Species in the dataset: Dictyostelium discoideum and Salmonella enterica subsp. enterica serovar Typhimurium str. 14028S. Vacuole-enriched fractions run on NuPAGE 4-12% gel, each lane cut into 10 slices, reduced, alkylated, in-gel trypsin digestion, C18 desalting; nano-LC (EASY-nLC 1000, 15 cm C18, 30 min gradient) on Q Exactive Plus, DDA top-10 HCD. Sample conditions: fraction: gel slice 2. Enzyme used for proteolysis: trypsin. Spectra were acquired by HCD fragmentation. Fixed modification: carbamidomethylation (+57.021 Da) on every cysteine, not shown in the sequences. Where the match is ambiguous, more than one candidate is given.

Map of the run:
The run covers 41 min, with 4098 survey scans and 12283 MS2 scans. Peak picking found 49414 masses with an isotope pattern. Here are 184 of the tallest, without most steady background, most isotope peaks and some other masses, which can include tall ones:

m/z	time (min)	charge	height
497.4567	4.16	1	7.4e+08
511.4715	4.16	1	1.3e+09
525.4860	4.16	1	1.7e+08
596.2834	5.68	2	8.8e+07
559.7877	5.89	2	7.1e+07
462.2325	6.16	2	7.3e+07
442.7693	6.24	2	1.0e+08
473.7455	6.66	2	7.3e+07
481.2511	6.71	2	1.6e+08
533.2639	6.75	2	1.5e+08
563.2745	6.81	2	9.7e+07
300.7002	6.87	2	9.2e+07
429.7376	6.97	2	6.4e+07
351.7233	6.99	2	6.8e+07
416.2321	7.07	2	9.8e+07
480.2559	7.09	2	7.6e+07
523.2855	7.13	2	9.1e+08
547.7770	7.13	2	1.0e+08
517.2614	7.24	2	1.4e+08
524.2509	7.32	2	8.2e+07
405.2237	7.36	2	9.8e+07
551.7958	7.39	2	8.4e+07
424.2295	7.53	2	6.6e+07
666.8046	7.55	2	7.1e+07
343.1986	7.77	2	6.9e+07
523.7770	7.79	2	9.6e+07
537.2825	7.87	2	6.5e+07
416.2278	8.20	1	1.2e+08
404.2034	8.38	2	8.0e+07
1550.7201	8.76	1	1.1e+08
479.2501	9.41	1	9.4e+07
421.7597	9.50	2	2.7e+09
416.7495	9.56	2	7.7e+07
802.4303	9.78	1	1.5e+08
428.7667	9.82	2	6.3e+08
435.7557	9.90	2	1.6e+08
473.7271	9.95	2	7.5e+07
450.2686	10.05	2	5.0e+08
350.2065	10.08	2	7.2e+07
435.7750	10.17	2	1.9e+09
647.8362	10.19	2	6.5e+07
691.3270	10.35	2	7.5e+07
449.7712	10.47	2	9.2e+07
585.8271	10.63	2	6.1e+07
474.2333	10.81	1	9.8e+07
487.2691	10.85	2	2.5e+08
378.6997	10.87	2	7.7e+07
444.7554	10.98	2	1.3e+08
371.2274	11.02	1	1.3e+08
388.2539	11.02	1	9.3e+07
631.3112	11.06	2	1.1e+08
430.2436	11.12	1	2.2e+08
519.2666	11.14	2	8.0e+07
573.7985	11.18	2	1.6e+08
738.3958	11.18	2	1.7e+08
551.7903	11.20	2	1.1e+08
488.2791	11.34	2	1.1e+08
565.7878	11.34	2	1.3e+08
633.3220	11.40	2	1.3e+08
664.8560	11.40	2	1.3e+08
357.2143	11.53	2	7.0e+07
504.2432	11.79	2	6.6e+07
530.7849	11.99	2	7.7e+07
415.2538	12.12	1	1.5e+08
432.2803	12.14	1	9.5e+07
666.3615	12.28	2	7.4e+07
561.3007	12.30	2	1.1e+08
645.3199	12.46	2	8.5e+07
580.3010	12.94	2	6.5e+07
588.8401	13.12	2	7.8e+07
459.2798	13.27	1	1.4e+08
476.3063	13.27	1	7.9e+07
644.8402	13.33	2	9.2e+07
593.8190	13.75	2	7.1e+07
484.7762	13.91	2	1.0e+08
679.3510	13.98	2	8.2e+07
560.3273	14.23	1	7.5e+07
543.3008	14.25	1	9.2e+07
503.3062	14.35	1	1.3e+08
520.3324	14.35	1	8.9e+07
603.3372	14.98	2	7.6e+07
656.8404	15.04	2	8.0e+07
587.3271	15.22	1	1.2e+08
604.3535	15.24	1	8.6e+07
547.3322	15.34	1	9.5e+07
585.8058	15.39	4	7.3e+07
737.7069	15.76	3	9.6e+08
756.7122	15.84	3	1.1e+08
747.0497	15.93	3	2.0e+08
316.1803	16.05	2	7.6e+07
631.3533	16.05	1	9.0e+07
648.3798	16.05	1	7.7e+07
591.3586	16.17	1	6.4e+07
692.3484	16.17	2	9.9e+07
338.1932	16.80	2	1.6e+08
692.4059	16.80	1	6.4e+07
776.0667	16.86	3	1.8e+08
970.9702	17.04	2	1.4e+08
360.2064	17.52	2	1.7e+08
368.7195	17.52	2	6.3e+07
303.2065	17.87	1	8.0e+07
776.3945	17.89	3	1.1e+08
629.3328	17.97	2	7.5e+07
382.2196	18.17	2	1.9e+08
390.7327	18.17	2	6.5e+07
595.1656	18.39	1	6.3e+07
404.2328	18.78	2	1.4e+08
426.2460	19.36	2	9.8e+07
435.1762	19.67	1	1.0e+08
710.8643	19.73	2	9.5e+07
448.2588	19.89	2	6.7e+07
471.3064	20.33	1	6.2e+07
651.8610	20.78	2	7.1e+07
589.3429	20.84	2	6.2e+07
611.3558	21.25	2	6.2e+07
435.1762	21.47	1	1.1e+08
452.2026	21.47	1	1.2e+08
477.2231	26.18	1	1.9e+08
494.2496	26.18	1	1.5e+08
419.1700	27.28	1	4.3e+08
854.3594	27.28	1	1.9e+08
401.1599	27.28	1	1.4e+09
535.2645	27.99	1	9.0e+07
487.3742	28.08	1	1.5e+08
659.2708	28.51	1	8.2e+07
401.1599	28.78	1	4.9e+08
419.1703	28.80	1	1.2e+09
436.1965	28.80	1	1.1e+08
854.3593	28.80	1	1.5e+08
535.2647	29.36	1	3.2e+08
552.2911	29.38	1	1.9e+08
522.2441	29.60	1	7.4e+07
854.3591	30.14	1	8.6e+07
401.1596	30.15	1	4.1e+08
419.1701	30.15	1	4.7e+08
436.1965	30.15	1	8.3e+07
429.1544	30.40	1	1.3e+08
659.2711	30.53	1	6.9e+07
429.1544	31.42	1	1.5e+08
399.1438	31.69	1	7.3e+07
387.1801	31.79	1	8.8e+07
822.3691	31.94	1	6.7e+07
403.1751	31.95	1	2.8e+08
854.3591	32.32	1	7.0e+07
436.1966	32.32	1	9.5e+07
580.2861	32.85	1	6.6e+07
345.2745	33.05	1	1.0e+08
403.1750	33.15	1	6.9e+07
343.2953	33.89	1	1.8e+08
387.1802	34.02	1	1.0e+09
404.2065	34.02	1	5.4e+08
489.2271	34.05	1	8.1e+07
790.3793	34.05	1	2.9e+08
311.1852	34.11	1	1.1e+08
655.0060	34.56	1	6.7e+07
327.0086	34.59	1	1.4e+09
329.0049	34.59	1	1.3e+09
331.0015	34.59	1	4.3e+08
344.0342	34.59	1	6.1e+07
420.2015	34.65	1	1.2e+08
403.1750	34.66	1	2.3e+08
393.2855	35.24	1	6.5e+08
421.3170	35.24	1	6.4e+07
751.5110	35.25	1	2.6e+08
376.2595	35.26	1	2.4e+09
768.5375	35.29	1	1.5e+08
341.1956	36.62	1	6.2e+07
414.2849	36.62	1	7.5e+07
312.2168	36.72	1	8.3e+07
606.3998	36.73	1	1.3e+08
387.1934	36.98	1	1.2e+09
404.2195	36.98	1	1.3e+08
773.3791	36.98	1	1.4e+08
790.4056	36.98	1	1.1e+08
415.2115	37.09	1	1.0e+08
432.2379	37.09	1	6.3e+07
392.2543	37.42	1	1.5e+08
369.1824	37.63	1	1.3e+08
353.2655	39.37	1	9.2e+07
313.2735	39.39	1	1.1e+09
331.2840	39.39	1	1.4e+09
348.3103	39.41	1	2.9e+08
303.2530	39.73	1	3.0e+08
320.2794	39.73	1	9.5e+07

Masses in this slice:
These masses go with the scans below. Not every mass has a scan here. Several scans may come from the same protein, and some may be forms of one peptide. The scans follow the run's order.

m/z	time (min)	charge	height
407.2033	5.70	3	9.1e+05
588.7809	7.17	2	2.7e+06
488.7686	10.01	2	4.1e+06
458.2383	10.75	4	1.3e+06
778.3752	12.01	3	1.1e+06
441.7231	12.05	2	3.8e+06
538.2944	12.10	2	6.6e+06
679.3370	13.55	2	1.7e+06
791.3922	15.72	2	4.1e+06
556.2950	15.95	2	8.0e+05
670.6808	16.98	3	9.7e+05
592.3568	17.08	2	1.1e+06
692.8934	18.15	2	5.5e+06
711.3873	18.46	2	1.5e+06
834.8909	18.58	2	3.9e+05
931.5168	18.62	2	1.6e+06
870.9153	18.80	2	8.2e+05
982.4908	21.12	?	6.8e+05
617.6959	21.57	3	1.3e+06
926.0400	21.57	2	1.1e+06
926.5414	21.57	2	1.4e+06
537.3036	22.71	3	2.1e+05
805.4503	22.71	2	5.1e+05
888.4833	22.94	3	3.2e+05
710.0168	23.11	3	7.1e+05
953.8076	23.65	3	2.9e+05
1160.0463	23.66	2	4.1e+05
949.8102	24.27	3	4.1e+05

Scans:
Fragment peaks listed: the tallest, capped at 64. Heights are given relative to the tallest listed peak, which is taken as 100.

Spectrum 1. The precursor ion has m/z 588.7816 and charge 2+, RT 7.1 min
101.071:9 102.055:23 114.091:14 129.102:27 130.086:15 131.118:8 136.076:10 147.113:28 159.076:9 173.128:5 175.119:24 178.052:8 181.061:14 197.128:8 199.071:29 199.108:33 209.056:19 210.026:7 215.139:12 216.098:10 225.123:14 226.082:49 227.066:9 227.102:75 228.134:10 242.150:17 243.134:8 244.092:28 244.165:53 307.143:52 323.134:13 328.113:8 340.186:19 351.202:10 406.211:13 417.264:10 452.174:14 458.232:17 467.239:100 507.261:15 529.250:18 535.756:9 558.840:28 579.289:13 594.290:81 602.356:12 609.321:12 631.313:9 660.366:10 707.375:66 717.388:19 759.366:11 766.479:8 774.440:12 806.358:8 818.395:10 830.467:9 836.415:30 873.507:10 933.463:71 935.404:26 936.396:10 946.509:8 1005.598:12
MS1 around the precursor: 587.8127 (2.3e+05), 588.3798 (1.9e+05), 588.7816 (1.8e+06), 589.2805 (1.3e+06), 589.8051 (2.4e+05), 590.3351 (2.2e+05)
Identified fragments: {"y1 +K": 147.113, "y2 +C": 307.143, "y3 +V": 406.211, "y4 +T": 507.261, "y5 +S": 594.290, "y6 +I": 707.375, "y7 +E": 836.415, "y8 +P": 933.463, "y8(2+)": 467.239, "b2 +EN": 244.092, "y1-H2O": 129.102, "y1-NH3": 130.086, "y8-H2O(2+)": 458.232, "b2-H2O": 226.082, "b2-NH3": 227.066, "b3-H2O": 323.134, "b4-H2O": 452.174, "a1": 102.055, "a2": 216.098, "int PE-CO": 199.108, "int EI-CO": 215.139, "int EI-H2O": 225.123, "int PE": 227.102, "int EI": 243.134, "int PEI": 340.186}
Best match: ENPEISTVCK (confident)
Protein: Sacsin/Nov domain-containing protein (DDB_G0268848, Q55EK6)

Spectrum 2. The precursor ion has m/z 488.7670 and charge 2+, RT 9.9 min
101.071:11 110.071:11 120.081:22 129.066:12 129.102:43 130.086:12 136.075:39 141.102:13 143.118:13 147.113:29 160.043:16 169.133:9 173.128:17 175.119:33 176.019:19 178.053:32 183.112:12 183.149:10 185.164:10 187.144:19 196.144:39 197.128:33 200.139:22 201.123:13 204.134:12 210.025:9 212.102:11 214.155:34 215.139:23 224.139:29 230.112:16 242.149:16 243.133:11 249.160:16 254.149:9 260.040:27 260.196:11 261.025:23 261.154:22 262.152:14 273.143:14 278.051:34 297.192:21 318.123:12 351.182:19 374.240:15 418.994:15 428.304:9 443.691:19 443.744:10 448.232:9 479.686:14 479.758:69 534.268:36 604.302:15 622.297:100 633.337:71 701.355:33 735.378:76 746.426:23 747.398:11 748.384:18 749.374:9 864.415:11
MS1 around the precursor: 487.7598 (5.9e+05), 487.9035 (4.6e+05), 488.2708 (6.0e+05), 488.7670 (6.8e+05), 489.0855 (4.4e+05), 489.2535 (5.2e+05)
Identified fragments: {"y1 +R": 175.119, "y3 +IC": 448.232, "y5 +SS": 622.297, "y6 +I": 735.378, "b2 +QL": 242.149, "y2-NH3": 318.123, "b2-H2O": 224.139, "a1": 101.071, "a2": 214.155, "parent-H2O(2+)": 479.758}
Best match: QLISSICR (probable)
Protein: Sacsin/Nov domain-containing protein (DDB_G0268848, Q55EK6)

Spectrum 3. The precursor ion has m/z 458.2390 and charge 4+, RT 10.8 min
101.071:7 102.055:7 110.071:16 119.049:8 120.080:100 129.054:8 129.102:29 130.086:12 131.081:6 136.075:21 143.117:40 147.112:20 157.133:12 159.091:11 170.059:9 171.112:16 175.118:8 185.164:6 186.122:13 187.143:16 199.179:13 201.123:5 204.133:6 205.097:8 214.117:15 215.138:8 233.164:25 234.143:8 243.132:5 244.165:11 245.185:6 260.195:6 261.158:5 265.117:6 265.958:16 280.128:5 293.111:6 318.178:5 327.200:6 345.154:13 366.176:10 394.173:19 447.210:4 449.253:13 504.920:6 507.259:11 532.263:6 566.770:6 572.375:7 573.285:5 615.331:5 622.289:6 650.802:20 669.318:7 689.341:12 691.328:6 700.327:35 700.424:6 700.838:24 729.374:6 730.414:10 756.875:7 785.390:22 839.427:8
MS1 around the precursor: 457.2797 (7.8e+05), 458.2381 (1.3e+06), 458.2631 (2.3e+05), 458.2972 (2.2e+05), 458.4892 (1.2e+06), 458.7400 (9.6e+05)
Identified fragments: {"y1 +K": 147.112, "y2 +S": 234.143, "y3 +C": 394.173, "y4 +I": 507.259, "y6(2+) +SH": 366.176, "y11(2+)": 650.802, "y13(2+) +LV": 756.875, "y13(3+)": 504.920, "y14(2+) +G": 785.390, "b2 +IF": 261.158, "b3 +G": 318.178, "y1-H2O": 129.102, "y1-NH3": 130.086, "y12-H2O(2+)": 691.328, "a2": 233.164, "int GL-CO": 143.117, "int GL": 171.112, "int VN-CO": 186.122, "int FG": 205.097, "int VN": 214.117, "int LVN": 327.200, "H immonium": 110.071, "F immonium": 120.080}
Best match: IFGLVNRPSDSHICSK (confident)
Protein: Sacsin/Nov domain-containing protein (DDB_G0268848, Q55EK6)

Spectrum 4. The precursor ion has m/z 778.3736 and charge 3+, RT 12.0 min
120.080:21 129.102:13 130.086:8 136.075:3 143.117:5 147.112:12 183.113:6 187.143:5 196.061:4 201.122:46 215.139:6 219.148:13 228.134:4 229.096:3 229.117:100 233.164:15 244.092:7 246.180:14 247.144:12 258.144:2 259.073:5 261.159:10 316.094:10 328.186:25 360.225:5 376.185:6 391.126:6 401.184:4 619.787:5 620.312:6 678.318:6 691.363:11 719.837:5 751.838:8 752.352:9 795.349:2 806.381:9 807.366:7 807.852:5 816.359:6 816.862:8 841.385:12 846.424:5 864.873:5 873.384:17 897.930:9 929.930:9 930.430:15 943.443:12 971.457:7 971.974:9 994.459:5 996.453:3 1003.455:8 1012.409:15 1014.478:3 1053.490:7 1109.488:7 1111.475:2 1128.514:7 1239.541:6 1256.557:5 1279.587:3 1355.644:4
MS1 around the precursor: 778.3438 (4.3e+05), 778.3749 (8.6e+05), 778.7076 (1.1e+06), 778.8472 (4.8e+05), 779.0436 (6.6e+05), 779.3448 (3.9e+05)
Identified fragments: {"y1 +K": 147.112, "y2 +V": 246.180, "y6": 620.312, "y7 +A": 691.363, "y8 +D": 806.381, "y9 +H": 943.443, "y10 +A": 1014.478, "y11 +N": 1128.514, "y12 +Q": 1256.557, "y13 +V": 1355.644, "y13(2+)": 678.318, "y14(2+) +M[Oxidation]": 751.838, "y15(2+) +E": 816.359, "y16(2+) +N": 873.384, "y17(2+) +L": 929.930, "y18(2+) +F": 1003.455, "b2 +VE": 229.117, "b3 +V": 328.186, "y1-H2O": 129.102, "y1-NH3": 130.086, "y10-H2O": 996.453, "y11-NH3": 1111.475, "y12-NH3": 1239.541, "y12-H2O(2+)": 619.787, "y15-H2O(2+)": 807.366, "y15-NH3(2+)": 807.852, "y16-CH4SO(2+)": 841.385, "y16-NH3(2+)": 864.873, "y17-CH4SO(2+)": 897.930, "y18-CH4SO(2+)": 971.457, "y18-H2O(2+)": 994.459, "a2": 201.122, "int VF-CO": 219.148, "int LN": 228.134, "int FL-CO": 233.164, "int NE": 244.092, "int VF": 247.144, "int FL": 261.159, "int VFL": 360.225, "int EVF": 376.185, "int NEM[Oxidation]": 391.126, "F immonium": 120.080, "y15(2+) 13C": 816.862, "y17(2+) 13C": 930.430}
Best match: VEVFLNEM[Oxidation]VQNAHDAGSTEVK (confident)
Protein: Sacsin/Nov domain-containing protein (DDB_G0268848, Q55EK6)

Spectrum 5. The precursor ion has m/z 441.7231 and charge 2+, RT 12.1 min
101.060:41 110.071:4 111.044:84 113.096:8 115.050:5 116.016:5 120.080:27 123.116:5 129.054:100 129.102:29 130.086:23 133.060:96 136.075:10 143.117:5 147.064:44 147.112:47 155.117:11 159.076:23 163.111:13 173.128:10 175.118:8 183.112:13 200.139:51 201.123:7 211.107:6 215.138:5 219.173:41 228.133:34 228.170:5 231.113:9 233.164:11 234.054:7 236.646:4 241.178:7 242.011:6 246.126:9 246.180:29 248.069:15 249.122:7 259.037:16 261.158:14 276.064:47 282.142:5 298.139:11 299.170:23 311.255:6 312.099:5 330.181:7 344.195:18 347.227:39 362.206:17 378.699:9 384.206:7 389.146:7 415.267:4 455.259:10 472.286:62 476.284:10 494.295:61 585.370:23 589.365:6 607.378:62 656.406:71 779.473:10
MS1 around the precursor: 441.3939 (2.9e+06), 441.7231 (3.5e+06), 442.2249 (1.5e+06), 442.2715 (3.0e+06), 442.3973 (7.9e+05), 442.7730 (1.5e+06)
Identified fragments: {"y1 +K": 147.112, "y2 +V": 246.180, "y3 +T": 347.227, "y4 +F": 494.295, "y5 +L": 607.378, "y6(2+) +C": 384.206, "b2 +DC": 276.064, "b3 +L": 389.146, "y1-H2O": 129.102, "y1-NH3": 130.086, "y2-H2O": 228.170, "y4-H2O": 476.284, "y5-H2O": 589.365, "a2": 248.069, "int LFT-H2O": 344.195, "int LFT": 362.206, "F immonium": 120.080}
Best match: DCLFTVK (confident)
Protein: Sacsin/Nov domain-containing protein (DDB_G0268848, Q55EK6)

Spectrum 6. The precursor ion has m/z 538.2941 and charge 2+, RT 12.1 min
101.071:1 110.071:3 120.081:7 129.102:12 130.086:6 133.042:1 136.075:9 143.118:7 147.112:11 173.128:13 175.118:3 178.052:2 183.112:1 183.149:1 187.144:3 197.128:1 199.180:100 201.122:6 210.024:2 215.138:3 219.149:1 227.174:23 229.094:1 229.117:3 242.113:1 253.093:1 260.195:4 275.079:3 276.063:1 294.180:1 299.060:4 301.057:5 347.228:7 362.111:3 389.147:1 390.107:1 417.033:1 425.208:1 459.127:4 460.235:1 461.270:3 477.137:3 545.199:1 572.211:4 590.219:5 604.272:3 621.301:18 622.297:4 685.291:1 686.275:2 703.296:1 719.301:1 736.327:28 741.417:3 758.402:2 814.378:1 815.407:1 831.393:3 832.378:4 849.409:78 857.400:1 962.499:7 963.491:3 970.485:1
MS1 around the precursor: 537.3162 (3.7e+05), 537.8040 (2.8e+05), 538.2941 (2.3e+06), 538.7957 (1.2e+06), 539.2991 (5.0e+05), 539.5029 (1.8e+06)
Identified fragments: {"y1 +K": 147.112, "y2 +L": 260.195, "y3 +S": 347.228, "y4 +N": 461.270, "y5 +C": 621.301, "y6 +D": 736.327, "y7 +L": 849.409, "y7(2+)": 425.208, "y8 +I": 962.499, "b2 +LI": 227.174, "y1-H2O": 129.102, "y1-NH3": 130.086, "y5-NH3": 604.272, "y6-NH3": 719.301, "y7-H2O": 831.393, "y7-NH3": 832.378, "a2": 199.180, "int SL-CO": 173.128, "int SL-H2O": 183.112, "int SL": 201.122, "int LD": 229.117, "int CN": 275.079, "int DC": 276.063, "int CNS": 362.111, "int LDC": 389.147, "int DCN": 390.107, "int DCNS": 477.137, "C(cam) immonium": 133.042}
Best match: LILDCNSLK (confident)
Protein: Sacsin/Nov domain-containing protein (DDB_G0268848, Q55EK6)

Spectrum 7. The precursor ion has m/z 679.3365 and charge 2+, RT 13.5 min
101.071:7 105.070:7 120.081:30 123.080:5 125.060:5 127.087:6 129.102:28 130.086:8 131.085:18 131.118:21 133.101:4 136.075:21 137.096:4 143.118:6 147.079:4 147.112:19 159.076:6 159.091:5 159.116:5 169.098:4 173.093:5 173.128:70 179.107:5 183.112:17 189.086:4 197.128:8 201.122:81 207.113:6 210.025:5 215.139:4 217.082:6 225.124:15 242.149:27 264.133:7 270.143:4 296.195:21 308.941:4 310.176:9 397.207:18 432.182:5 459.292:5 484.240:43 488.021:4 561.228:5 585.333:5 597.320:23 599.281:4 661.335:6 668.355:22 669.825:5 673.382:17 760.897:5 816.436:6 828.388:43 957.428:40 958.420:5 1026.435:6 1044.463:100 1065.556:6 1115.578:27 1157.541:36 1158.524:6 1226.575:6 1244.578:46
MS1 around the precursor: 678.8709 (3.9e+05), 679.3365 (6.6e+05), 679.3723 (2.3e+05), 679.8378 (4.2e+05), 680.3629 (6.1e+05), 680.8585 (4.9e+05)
Identified fragments: {"y1 +K": 147.112, "y2 +Y": 310.176, "y3 +S": 397.207, "y4 +S": 484.240, "y5 +L": 597.320, "y6 +A": 668.355, "y7 +C": 828.388, "y8 +E": 957.428, "y9 +S": 1044.463, "y10 +L": 1157.541, "y11 +S": 1244.578, "b2 +IS": 201.122, "y1-H2O": 129.102, "y1-NH3": 130.086, "y11-H2O": 1226.575, "b2-H2O": 183.112, "b3-H2O": 296.195, "a2": 173.128, "int SE-CO": 189.086, "int SE": 217.082, "Y immonium": 136.075}
Best match: ISLSECALSSYK (confident)
Protein: Sacsin/Nov domain-containing protein (DDB_G0268848, Q55EK6)

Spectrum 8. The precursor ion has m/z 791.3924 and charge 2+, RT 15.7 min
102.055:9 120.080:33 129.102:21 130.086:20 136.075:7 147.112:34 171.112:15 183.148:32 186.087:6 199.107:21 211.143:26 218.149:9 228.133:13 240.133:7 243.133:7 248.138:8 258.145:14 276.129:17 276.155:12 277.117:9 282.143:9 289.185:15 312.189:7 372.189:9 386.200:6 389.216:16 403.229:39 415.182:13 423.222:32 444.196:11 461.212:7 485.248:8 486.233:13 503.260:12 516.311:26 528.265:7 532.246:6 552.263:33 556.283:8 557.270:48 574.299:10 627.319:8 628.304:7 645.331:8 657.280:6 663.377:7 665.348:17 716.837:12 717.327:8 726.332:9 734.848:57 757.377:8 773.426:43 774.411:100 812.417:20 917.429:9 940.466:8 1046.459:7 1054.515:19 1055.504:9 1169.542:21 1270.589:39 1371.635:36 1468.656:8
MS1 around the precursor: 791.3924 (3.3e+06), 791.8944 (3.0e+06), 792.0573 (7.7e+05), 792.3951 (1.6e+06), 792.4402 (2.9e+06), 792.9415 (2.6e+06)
Identified fragments: {"y1 +K": 147.112, "y2 +E": 276.155, "y3 +F": 423.222, "y4 +E": 552.263, "y5 +I": 665.348, "y6 +F": 812.417, "y7 +Q": 940.466, "y8 +N": 1054.515, "y9 +D": 1169.542, "y10 +T": 1270.589, "y11 +T": 1371.635, "y12(2+) +P": 734.848, "b2 +LP": 211.143, "b3 +T": 312.189, "b5 +TD": 528.265, "b8 +NQF": 917.429, "y1-H2O": 129.102, "y1-NH3": 130.086, "y2-H2O": 258.145, "y12-NH3(2+)": 726.332, "a2": 183.148, "int PT-CO": 171.112, "int PT": 199.107, "int IE": 243.133, "int EF": 277.117, "int QFI": 389.216, "int PTTD": 415.182, "int NQFI": 503.260, "int PTTDNQ": 657.280, "E immonium": 102.055, "F immonium": 120.080}
Best match: LPTTDNQFIEFEK (confident)
Protein: Sacsin/Nov domain-containing protein (DDB_G0268848, Q55EK6)

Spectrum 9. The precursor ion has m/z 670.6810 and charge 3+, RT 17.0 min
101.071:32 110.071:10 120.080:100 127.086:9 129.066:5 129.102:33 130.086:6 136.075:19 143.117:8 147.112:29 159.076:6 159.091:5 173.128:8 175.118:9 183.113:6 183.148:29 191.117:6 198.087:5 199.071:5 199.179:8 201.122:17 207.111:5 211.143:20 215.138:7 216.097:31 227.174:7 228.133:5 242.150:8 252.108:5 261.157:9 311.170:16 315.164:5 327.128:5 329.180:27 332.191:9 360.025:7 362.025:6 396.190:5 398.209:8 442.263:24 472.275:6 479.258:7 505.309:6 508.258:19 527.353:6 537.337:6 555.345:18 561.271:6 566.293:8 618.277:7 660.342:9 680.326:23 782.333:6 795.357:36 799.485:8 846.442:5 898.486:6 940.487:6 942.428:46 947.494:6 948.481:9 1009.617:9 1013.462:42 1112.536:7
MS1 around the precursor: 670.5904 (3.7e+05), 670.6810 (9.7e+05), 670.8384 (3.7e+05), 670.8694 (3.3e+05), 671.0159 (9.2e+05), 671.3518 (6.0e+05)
Identified fragments: {"y1 +K": 147.112, "y3 +GQ": 332.191, "y4 +F": 479.258, "y5 +S": 566.293, "y6 +N": 680.326, "y7 +D": 795.357, "y8 +F": 942.428, "y9 +A": 1013.462, "y10 +V": 1112.536, "b2 +LS": 201.122, "b3 +Q": 329.180, "b4 +L": 442.263, "b5 +I": 555.345, "b8 +QSQ": 898.486, "y1-H2O": 129.102, "y1-NH3": 130.086, "y3-NH3": 315.164, "b2-H2O": 183.113, "b3-H2O": 311.170, "b5-H2O": 537.337, "a2": 173.128, "a5": 527.353, "int SQ-H2O": 198.087, "int LI-CO": 199.179, "int SQ": 216.097, "int LI": 227.174, "int QV": 228.133, "int QL": 242.150, "Q immonium": 101.071, "F immonium": 120.080}
Best match: LSQLIQSQVAFDNSFGQK (confident)
Protein: Sacsin/Nov domain-containing protein (DDB_G0268848, Q55EK6)

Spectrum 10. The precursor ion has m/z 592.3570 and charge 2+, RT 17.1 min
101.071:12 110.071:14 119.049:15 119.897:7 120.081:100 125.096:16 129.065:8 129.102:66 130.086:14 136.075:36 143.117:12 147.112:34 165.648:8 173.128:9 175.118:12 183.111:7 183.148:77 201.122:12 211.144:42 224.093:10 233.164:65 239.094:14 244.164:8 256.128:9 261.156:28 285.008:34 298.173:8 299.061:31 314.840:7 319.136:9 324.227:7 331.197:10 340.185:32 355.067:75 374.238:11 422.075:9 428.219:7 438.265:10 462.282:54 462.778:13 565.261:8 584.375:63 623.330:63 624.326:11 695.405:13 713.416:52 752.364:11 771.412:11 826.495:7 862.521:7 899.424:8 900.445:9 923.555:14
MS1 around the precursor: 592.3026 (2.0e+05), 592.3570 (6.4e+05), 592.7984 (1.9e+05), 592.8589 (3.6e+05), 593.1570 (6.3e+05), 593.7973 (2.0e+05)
Identified fragments: {"y1 +K": 147.112, "y3 +LN": 374.238, "y5 +PI": 584.375, "y6 +E": 713.416, "y7 +I": 826.495, "y8(2+) +P": 462.282, "b2 +FL": 261.156, "b8": 923.555, "y1-H2O": 129.102, "y1-NH3": 130.086, "y6-H2O": 695.405, "a2": 233.164, "int LPI": 324.227, "int PIE": 340.185, "F immonium": 120.081}
Best match: FLPIEPILNK (confident)
Protein: Sacsin/Nov domain-containing protein (DDB_G0268848, Q55EK6)

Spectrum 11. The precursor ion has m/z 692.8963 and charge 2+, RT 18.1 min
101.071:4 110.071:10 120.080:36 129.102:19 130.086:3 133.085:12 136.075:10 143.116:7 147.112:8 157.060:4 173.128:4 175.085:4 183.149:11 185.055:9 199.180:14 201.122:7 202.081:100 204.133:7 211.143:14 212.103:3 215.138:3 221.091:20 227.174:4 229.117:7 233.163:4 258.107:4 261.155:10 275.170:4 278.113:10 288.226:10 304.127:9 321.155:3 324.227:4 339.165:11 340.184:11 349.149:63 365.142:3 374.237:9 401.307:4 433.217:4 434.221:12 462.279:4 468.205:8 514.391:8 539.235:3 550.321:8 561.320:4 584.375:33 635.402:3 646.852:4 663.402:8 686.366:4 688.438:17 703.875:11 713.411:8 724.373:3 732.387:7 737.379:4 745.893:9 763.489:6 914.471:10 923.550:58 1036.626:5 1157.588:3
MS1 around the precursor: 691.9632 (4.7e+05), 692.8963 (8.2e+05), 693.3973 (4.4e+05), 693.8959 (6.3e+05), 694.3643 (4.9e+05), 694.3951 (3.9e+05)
Compared with scan 10, the neutral mass is about 201.08 Da heavier. Recurring here: scan 10's y1, y3, y5, y6 and y8(2+).
Identified fragments: {"y1 +K": 147.112, "y2 +N": 261.155, "y3 +L": 374.237, "y5 +PI": 584.375, "y6 +E": 713.411, "y8 +PI": 923.550, "y8(2+)": 462.279, "y9 +L": 1036.626, "b2 +SN": 202.081, "b3 +F": 349.149, "y1-H2O": 129.102, "y1-NH3": 130.086, "b2-NH3": 185.055, "a3": 321.155, "int LP-CO": 183.149, "int IL-CO": 199.180, "int LP": 211.143, "int IL": 227.174, "int LPI": 324.227, "int PIE": 340.184, "int PIEPI": 550.321, "int PIEPIL": 663.402, "F immonium": 120.080}
Best match: SNFLPIEPILNK (confident)
Protein: Sacsin/Nov domain-containing protein (DDB_G0268848, Q55EK6)

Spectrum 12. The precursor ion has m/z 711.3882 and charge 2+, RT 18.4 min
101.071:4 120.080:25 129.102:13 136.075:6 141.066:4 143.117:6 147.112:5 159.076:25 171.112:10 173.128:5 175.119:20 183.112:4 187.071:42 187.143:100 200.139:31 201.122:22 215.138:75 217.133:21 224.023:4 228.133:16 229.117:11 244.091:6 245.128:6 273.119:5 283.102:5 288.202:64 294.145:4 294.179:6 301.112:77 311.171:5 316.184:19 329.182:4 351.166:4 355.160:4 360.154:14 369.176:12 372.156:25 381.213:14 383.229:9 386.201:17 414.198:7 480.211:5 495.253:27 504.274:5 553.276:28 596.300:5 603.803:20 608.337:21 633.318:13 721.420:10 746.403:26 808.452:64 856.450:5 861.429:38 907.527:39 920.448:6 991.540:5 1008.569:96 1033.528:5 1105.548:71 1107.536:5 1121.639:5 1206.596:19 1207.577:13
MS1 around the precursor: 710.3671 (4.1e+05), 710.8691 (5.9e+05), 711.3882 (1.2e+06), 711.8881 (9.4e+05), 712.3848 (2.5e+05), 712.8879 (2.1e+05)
Identified fragments: {"y1 +K": 147.112, "y2 +F": 294.179, "y3 +S": 381.213, "y4 +N": 495.253, "y5 +I": 608.337, "y6 +I": 721.420, "y7 +S": 808.452, "y8 +V": 907.527, "y9 +T": 1008.569, "y10 +I": 1121.639, "b2 +GE": 187.071, "b3 +N": 301.112, "b4 +I": 414.198, "y1-H2O": 129.102, "y9-NH3": 991.540, "b3-H2O": 283.102, "b6-H2O": 596.300, "a2": 159.076, "a3": 273.119, "a4": 386.201, "int NIT-H2O": 311.171, "int NIT": 329.182, "F immonium": 120.080}
Best match: GENITVSIINSFK (confident)
Protein: Sacsin/Nov domain-containing protein (DDB_G0268848, Q55EK6)

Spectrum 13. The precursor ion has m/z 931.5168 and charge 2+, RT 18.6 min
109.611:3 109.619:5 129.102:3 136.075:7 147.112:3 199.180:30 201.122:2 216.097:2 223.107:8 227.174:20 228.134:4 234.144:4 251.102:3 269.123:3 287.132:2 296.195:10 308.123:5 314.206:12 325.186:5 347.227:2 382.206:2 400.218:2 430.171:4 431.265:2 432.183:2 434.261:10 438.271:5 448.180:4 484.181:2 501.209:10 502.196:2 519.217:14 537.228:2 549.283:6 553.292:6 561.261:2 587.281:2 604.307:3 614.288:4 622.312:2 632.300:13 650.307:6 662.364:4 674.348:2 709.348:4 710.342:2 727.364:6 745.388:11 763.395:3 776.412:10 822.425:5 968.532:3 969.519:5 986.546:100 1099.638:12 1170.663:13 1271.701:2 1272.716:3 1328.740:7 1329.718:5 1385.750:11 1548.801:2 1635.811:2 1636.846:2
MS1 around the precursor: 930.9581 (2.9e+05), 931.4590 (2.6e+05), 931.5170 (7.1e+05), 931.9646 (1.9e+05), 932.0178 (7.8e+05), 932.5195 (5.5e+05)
Identified fragments: {"y1 +K": 147.112, "y3 +SI": 347.227, "y4 +S": 434.261, "y5 +D": 549.283, "y6 +L": 662.364, "y7 +N": 776.412, "y9 +PI": 986.546, "y10 +I": 1099.638, "y11 +A": 1170.663, "y12 +T": 1271.701, "y13 +G": 1328.740, "y14 +G": 1385.750, "y15 +Y": 1548.801, "b2 +LI": 227.174, "b3 +S": 314.206, "b8": 763.395, "y1-H2O": 129.102, "y9-H2O": 968.532, "y9-NH3": 969.519, "b3-H2O": 296.195, "b7-H2O": 674.348, "b8-H2O": 745.388, "a2": 199.180, "int IS": 201.122, "int GGT": 216.097, "int SY-CO": 223.107, "int IN": 228.134, "int SY": 251.102, "int GGTA": 287.132, "int SYG": 308.123, "int PIN": 325.186, "int IPIN": 438.271, "int PINLD": 553.292, "Y immonium": 136.075}
Best match: LISYGGTAIPINLDSSIK (confident)
Protein: Sacsin/Nov domain-containing protein (DDB_G0268848, Q55EK6)

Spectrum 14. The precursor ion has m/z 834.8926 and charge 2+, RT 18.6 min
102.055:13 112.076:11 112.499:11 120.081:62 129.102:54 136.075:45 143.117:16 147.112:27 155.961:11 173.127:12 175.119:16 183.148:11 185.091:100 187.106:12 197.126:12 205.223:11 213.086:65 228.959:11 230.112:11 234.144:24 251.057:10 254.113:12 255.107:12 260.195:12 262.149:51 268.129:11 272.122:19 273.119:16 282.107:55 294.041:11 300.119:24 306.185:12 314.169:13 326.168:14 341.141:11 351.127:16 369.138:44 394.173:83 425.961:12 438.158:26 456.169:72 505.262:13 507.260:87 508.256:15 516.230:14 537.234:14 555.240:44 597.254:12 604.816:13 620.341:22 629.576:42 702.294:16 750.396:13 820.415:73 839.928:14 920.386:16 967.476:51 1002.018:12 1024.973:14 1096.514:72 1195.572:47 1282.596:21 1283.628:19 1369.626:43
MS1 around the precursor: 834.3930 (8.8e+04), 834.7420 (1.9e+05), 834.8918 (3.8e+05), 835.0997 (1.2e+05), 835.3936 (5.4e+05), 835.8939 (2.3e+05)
Identified fragments: {"y1 +K": 147.112, "y2 +S": 234.144, "y3 +C": 394.173, "y4 +L": 507.260, "y5 +I": 620.341, "y7 +AE": 820.415, "y8 +F": 967.476, "y9 +E": 1096.514, "b2 +DP": 213.086, "b3 +S": 300.119, "b7": 702.294, "b9 +FA": 920.386, "y1-H2O": 129.102, "b3-H2O": 282.107, "b4-H2O": 369.138, "b5-H2O": 456.169, "b6-H2O": 555.240, "a2": 185.091, "a3": 272.122, "int SV": 187.106, "int AEI": 314.169, "E immonium": 102.055, "F immonium": 120.081}
Best match: DPSSSVEFAEILCSK (confident)
Protein: Sacsin/Nov domain-containing protein (DDB_G0268848, Q55EK6)

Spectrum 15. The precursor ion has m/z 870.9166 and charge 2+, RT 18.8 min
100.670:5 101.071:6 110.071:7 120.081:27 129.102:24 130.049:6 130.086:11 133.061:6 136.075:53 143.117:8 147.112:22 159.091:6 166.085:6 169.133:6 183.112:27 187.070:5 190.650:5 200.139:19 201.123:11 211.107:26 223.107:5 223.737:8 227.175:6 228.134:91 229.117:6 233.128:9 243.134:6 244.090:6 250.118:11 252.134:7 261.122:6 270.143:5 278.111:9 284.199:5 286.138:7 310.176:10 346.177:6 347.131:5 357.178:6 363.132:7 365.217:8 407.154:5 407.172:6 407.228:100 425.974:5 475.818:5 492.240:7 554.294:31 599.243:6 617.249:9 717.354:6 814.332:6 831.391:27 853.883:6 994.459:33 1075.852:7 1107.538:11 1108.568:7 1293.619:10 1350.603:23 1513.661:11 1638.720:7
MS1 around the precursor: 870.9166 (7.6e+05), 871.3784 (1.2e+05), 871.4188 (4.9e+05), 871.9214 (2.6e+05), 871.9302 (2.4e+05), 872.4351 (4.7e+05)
Identified fragments: {"y1 +K": 147.112, "y2 +Y": 310.176, "y3 +P": 407.228, "y4 +F": 554.294, "y5 +Y": 717.354, "y6 +N": 831.391, "y7 +Y": 994.459, "y8 +L": 1107.538, "y10 +GE": 1293.619, "y11 +G": 1350.603, "y12 +Y": 1513.661, "b2 +LN": 228.134, "y1-H2O": 129.102, "y1-NH3": 130.086, "b2-NH3": 211.107, "b6-NH3": 617.249, "a2": 200.139, "int GE": 187.070, "int PY-CO": 233.128, "int EL": 243.134, "int GGE": 244.090, "int NY-CO": 250.118, "int PY": 261.122, "int NY": 278.111, "int YGGE": 407.154, "F immonium": 120.081, "Y immonium": 136.075}
Best match: LNYGGELYNYFPYK (confident)
Protein: Sacsin/Nov domain-containing protein (DDB_G0268848, Q55EK6)

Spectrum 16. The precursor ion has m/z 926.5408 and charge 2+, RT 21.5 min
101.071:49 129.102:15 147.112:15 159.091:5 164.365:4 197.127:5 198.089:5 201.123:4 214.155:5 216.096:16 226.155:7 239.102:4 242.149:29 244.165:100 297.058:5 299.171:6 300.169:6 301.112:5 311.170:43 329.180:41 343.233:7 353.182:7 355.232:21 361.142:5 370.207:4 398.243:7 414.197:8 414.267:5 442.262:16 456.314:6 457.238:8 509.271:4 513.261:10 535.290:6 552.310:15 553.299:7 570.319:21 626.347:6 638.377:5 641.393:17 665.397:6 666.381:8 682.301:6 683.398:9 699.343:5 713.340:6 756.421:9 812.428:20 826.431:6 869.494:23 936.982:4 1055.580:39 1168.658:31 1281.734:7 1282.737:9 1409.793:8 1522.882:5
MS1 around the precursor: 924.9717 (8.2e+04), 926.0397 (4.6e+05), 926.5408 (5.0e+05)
Identified fragments: {"y1 +K": 147.112, "y2 +P": 244.165, "y3 +V": 343.233, "y4 +L": 456.314, "y6 +GQ": 641.393, "y7 +D": 756.421, "y8 +L": 869.494, "y9 +W": 1055.580, "y10 +I": 1168.658, "y11 +L": 1281.734, "y12 +Q": 1409.793, "y13 +I": 1522.882, "b2 +IS": 201.123, "b3 +Q": 329.180, "b4 +I": 442.262, "b5 +Q": 570.319, "b6 +L": 683.398, "y1-H2O": 129.102, "y2-H2O": 226.155, "b3-H2O": 311.170, "b5-H2O": 552.310, "b5-NH3": 553.299, "b6-H2O": 665.397, "b6-NH3": 666.381, "a4": 414.267, "int VP": 197.127, "int QI-CO": 214.155, "int SQ": 216.096, "int QI": 242.149, "int GQL": 299.171, "int IW": 300.169, "int DGQ": 301.112, "int IQL": 355.232, "int QIQ": 370.207, "int LDGQ": 414.197, "int SQIQ": 457.238, "Q immonium": 101.071, "W immonium": 159.091, "y11 13C": 1282.737}
Best match: ISQIQLIWLDGQLVPK picked at isotope +1 (confident)
Protein: Sacsin/Nov domain-containing protein (DDB_G0268848, Q55EK6)

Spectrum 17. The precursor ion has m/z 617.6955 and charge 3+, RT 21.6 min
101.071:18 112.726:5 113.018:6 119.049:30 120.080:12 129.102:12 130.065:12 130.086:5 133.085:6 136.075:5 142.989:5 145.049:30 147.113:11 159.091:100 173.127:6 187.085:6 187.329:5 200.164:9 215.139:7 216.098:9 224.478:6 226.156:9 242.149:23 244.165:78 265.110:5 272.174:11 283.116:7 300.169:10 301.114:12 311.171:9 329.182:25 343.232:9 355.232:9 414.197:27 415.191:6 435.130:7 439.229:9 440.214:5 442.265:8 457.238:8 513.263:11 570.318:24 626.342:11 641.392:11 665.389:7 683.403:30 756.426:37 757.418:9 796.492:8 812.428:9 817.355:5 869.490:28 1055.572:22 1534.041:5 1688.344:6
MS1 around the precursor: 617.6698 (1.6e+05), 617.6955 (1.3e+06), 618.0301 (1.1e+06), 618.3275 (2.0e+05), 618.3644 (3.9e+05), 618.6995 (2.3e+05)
Identified fragments: {"y1 +K": 147.113, "y2 +P": 244.165, "y3 +V": 343.232, "y6 +GQL": 641.392, "y7 +D": 756.426, "y9 +WL": 1055.572, "y15(2+)": 869.490, "b3 +ISQ": 329.182, "b4 +I": 442.265, "b5 +Q": 570.318, "b6 +L": 683.403, "b7 +I": 796.492, "y1-H2O": 129.102, "y1-NH3": 130.086, "y2-H2O": 226.156, "b3-H2O": 311.171, "b6-H2O": 665.389, "a2": 173.127, "int SQ": 216.098, "int QI": 242.149, "int IW-CO": 272.174, "int IW": 300.169, "int DGQ": 301.114, "int IQL": 355.232, "int LDGQ": 414.197, "int SQIQ": 457.238, "Q immonium": 101.071, "W immonium": 159.091}
Best match: ISQIQLIWLDGQLVPK (confident)
Protein: Sacsin/Nov domain-containing protein (DDB_G0268848, Q55EK6)

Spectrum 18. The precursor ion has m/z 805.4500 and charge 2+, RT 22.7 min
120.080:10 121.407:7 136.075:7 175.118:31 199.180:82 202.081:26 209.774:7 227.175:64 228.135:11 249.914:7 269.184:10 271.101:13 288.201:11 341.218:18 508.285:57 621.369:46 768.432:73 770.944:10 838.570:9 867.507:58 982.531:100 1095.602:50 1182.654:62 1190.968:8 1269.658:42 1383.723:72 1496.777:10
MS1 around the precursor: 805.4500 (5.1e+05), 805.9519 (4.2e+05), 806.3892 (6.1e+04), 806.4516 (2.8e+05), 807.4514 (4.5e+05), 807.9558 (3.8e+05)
Identified fragments: {"y1 +R": 175.118, "y2 +L": 288.201, "y4 +GY": 508.285, "y5 +I": 621.369, "y6 +F": 768.432, "y7 +V": 867.507, "y8 +D": 982.531, "y9 +L": 1095.602, "y10 +S": 1182.654, "y12 +NS": 1383.723, "b2 +IL": 227.175, "b3 +N": 341.218, "a2": 199.180, "int NS": 202.081, "int LN": 228.135, "F immonium": 120.080, "Y immonium": 136.075}
Best match: ILNSSLDVFIGYLR (confident)
Protein: Sacsin/Nov domain-containing protein (DDB_G0268848, Q55EK6)

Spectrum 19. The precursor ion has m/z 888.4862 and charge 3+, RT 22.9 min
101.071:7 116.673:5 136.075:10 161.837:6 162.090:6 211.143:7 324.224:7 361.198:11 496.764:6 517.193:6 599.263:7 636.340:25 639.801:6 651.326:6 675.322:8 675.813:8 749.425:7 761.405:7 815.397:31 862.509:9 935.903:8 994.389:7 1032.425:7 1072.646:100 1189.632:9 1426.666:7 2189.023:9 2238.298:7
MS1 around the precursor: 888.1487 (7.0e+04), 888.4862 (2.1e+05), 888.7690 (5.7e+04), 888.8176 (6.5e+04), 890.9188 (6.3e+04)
Identified fragments: {"y5": 636.340, "y6 +L": 749.425, "y7 +L": 862.509, "y9 +PI": 1072.646, "b9(2+)": 496.764, "b12(2+) +DGN": 639.801, "b13(2+) +A": 675.322, "int IP": 211.143, "int IPI": 324.224, "Q immonium": 101.071, "Y immonium": 136.075}
Best match: EGHQINSLLDGNAQIPILLGYLQR picked at isotope +1 (probable)
Protein: Sacsin/Nov domain-containing protein (DDB_G0268848, Q55EK6)

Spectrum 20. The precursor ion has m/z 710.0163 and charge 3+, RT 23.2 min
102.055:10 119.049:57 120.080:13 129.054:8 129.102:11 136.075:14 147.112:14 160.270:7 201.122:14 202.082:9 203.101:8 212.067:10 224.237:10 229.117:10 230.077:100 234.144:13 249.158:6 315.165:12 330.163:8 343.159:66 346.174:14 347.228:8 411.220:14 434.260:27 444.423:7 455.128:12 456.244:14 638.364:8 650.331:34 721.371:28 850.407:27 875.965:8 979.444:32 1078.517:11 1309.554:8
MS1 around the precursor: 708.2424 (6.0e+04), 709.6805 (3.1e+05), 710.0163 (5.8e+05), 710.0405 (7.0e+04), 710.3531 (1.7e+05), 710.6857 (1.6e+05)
Identified fragments: {"y1 +K": 147.112, "y2 +S": 234.144, "y3 +L": 347.228, "y4 +S": 434.260, "y6 +SE": 650.331, "y7 +A": 721.371, "y8 +E": 850.407, "y9 +E": 979.444, "y10 +V": 1078.517, "b2 +DN": 230.077, "b3 +I": 343.159, "b4 +I": 456.244, "y1-H2O": 129.102, "b2-H2O": 212.067, "a2": 202.082, "a3": 315.165, "int SL": 201.122, "int EV": 229.117, "int TEV": 330.163, "E immonium": 102.055, "Y immonium": 136.075}
Best match: DNIIYSLTEVEEASESLSK picked at isotope +1 (confident)
Protein: Sacsin/Nov domain-containing protein (DDB_G0268848, Q55EK6)

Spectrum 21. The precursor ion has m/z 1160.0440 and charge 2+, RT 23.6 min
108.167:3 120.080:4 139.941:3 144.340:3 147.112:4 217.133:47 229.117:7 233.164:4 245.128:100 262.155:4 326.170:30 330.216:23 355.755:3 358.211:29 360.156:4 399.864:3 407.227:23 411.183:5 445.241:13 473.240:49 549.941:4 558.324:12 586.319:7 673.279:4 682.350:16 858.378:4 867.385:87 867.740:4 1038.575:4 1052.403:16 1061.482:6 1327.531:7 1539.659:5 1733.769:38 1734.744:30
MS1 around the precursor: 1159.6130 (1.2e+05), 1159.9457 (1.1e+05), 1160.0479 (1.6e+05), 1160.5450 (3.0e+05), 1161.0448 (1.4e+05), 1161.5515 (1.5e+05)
Identified fragments: {"y1 +K": 147.112, "y3 +PY": 407.227, "y6 +GFA": 682.350, "y9 +TYD": 1061.482, "y13": 1539.659, "y15 +PP": 1733.769, "y15(2+)": 867.385, "b2 +DI": 229.117, "b3 +P": 326.170, "b4 +F": 473.240, "b5 +I": 586.319, "y15-H2O(2+)": 858.378, "a4": 445.241, "a5": 558.324, "int PF-CO": 217.133, "int PF": 245.128, "int IPF": 358.211, "int PPSE": 411.183, "int PPSEFD": 673.279, "F immonium": 120.080}
Best match: DIPFIPPSEFDTYDGFAPYK (probable)
Protein: Sacsin/Nov domain-containing protein (DDB_G0268848, Q55EK6)

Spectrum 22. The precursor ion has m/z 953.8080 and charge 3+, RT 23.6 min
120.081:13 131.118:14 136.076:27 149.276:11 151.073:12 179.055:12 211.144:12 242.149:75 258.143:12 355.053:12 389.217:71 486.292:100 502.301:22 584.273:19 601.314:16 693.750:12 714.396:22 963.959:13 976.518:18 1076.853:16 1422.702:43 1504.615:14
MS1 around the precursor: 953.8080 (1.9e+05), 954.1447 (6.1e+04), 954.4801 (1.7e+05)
Identified fragments: {"y4": 486.292, "y5 +D": 601.314, "y6 +L": 714.396, "y8 +YV": 976.518, "y12": 1422.702, "b2 +LQ": 242.149, "b3 +F": 389.217, "b4 +I": 502.301, "y2-H2O": 258.143, "int IP": 211.144, "F immonium": 120.081, "Y immonium": 136.076}
Best match: LQFIPSENGVYSTPDSFYVLDPLEK picked at isotope +1 (likely); else LQFIPSEN[Deamidated]GVYSTPDSFYVLDPLEK (unlikely)
A deamidated peptide is hard to tell from a heavier isotope of the unmodified one.
Protein: Sacsin/Nov domain-containing protein (DDB_G0268848, Q55EK6)

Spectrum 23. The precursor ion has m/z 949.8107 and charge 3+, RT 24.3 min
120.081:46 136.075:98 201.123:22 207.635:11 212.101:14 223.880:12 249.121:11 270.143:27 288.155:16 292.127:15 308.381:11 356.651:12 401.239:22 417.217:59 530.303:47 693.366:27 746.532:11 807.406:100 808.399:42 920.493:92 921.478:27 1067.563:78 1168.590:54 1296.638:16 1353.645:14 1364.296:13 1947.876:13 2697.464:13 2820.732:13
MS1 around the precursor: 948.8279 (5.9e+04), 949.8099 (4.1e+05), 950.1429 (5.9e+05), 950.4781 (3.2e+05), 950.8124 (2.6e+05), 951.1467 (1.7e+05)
Identified fragments: {"y3 +NQR": 417.217, "y4 +L": 530.303, "y5 +Y": 693.366, "y6 +N": 807.406, "y7 +I": 920.493, "y8 +F": 1067.563, "b2 +IS": 201.123, "b3 +S": 288.155, "b4 +L": 401.239, "b3-H2O": 270.143, "int TF": 249.121, "int YQ": 292.127, "F immonium": 120.081, "Y immonium": 136.075}
Best match: ISSLLSNQDSIETYQTFINYLNQR (probable)
Protein: Sacsin/Nov domain-containing protein (DDB_G0268848, Q55EK6)

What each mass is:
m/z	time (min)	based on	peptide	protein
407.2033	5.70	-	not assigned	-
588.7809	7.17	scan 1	ENPEISTVCK	Sacsin/Nov domain-containing protein (Q55EK6)
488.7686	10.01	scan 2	QLISSICR	Sacsin/Nov domain-containing protein (Q55EK6)
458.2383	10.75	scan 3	IFGLVNRPSDSHICSK	Sacsin/Nov domain-containing protein (Q55EK6)
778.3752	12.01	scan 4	VEVFLNEM[Oxidation]VQNAHDAGSTEVK	Sacsin/Nov domain-containing protein (Q55EK6)
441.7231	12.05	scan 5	DCLFTVK	Sacsin/Nov domain-containing protein (Q55EK6)
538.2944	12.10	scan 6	LILDCNSLK	Sacsin/Nov domain-containing protein (Q55EK6)
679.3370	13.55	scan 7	ISLSECALSSYK	Sacsin/Nov domain-containing protein (Q55EK6)
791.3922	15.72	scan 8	LPTTDNQFIEFEK	Sacsin/Nov domain-containing protein (Q55EK6)
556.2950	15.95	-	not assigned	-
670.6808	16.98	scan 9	LSQLIQSQVAFDNSFGQK	Sacsin/Nov domain-containing protein (Q55EK6)
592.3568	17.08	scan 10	FLPIEPILNK	Sacsin/Nov domain-containing protein (Q55EK6)
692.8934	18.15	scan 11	SNFLPIEPILNK	Sacsin/Nov domain-containing protein (Q55EK6)
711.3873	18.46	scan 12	GENITVSIINSFK	Sacsin/Nov domain-containing protein (Q55EK6)
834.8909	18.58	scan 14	DPSSSVEFAEILCSK	Sacsin/Nov domain-containing protein (Q55EK6)
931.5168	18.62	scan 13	LISYGGTAIPINLDSSIK	Sacsin/Nov domain-containing protein (Q55EK6)
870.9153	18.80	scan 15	LNYGGELYNYFPYK	Sacsin/Nov domain-containing protein (Q55EK6)
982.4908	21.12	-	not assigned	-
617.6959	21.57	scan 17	ISQIQLIWLDGQLVPK	Sacsin/Nov domain-containing protein (Q55EK6)
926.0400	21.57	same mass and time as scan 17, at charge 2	ISQIQLIWLDGQLVPK	Sacsin/Nov domain-containing protein (Q55EK6)
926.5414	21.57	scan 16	ISQIQLIWLDGQLVPK picked at isotope +1	Sacsin/Nov domain-containing protein (Q55EK6)
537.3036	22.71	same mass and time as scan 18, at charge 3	ILNSSLDVFIGYLR	Sacsin/Nov domain-containing protein (Q55EK6)
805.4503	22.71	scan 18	ILNSSLDVFIGYLR	Sacsin/Nov domain-containing protein (Q55EK6)
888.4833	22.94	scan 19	EGHQINSLLDGNAQIPILLGYLQR picked at isotope +1	Sacsin/Nov domain-containing protein (Q55EK6)
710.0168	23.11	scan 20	DNIIYSLTEVEEASESLSK picked at isotope +1	Sacsin/Nov domain-containing protein (Q55EK6)
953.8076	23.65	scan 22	LQFIPSENGVYSTPDSFYVLDPLEK picked at isotope +1 (uncertain)	Sacsin/Nov domain-containing protein (Q55EK6)
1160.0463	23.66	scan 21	DIPFIPPSEFDTYDGFAPYK	Sacsin/Nov domain-containing protein (Q55EK6)
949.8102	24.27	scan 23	ISSLLSNQDSIETYQTFINYLNQR	Sacsin/Nov domain-containing protein (Q55EK6)

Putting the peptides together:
- Scans 1, 2, 3, 4, 5, 6, 7, 8, 9, 10, 11, 12, 13, 14, 15, 16, 17, 18, 19, 20, 21, 22 and 23: 22 peptides of Sacsin/Nov domain-containing protein (DDB_G0268848, Q55EK6). These scans cover residues 271-285, 336-353, 386-404, 428-441, 633-640, 721-732, 740-763, 907-931, 942-1028, 1031-1049, 1123-1138, 1227-1239, 1277-1294, 1310-1339 and 1345-1354 of its 2660 residues.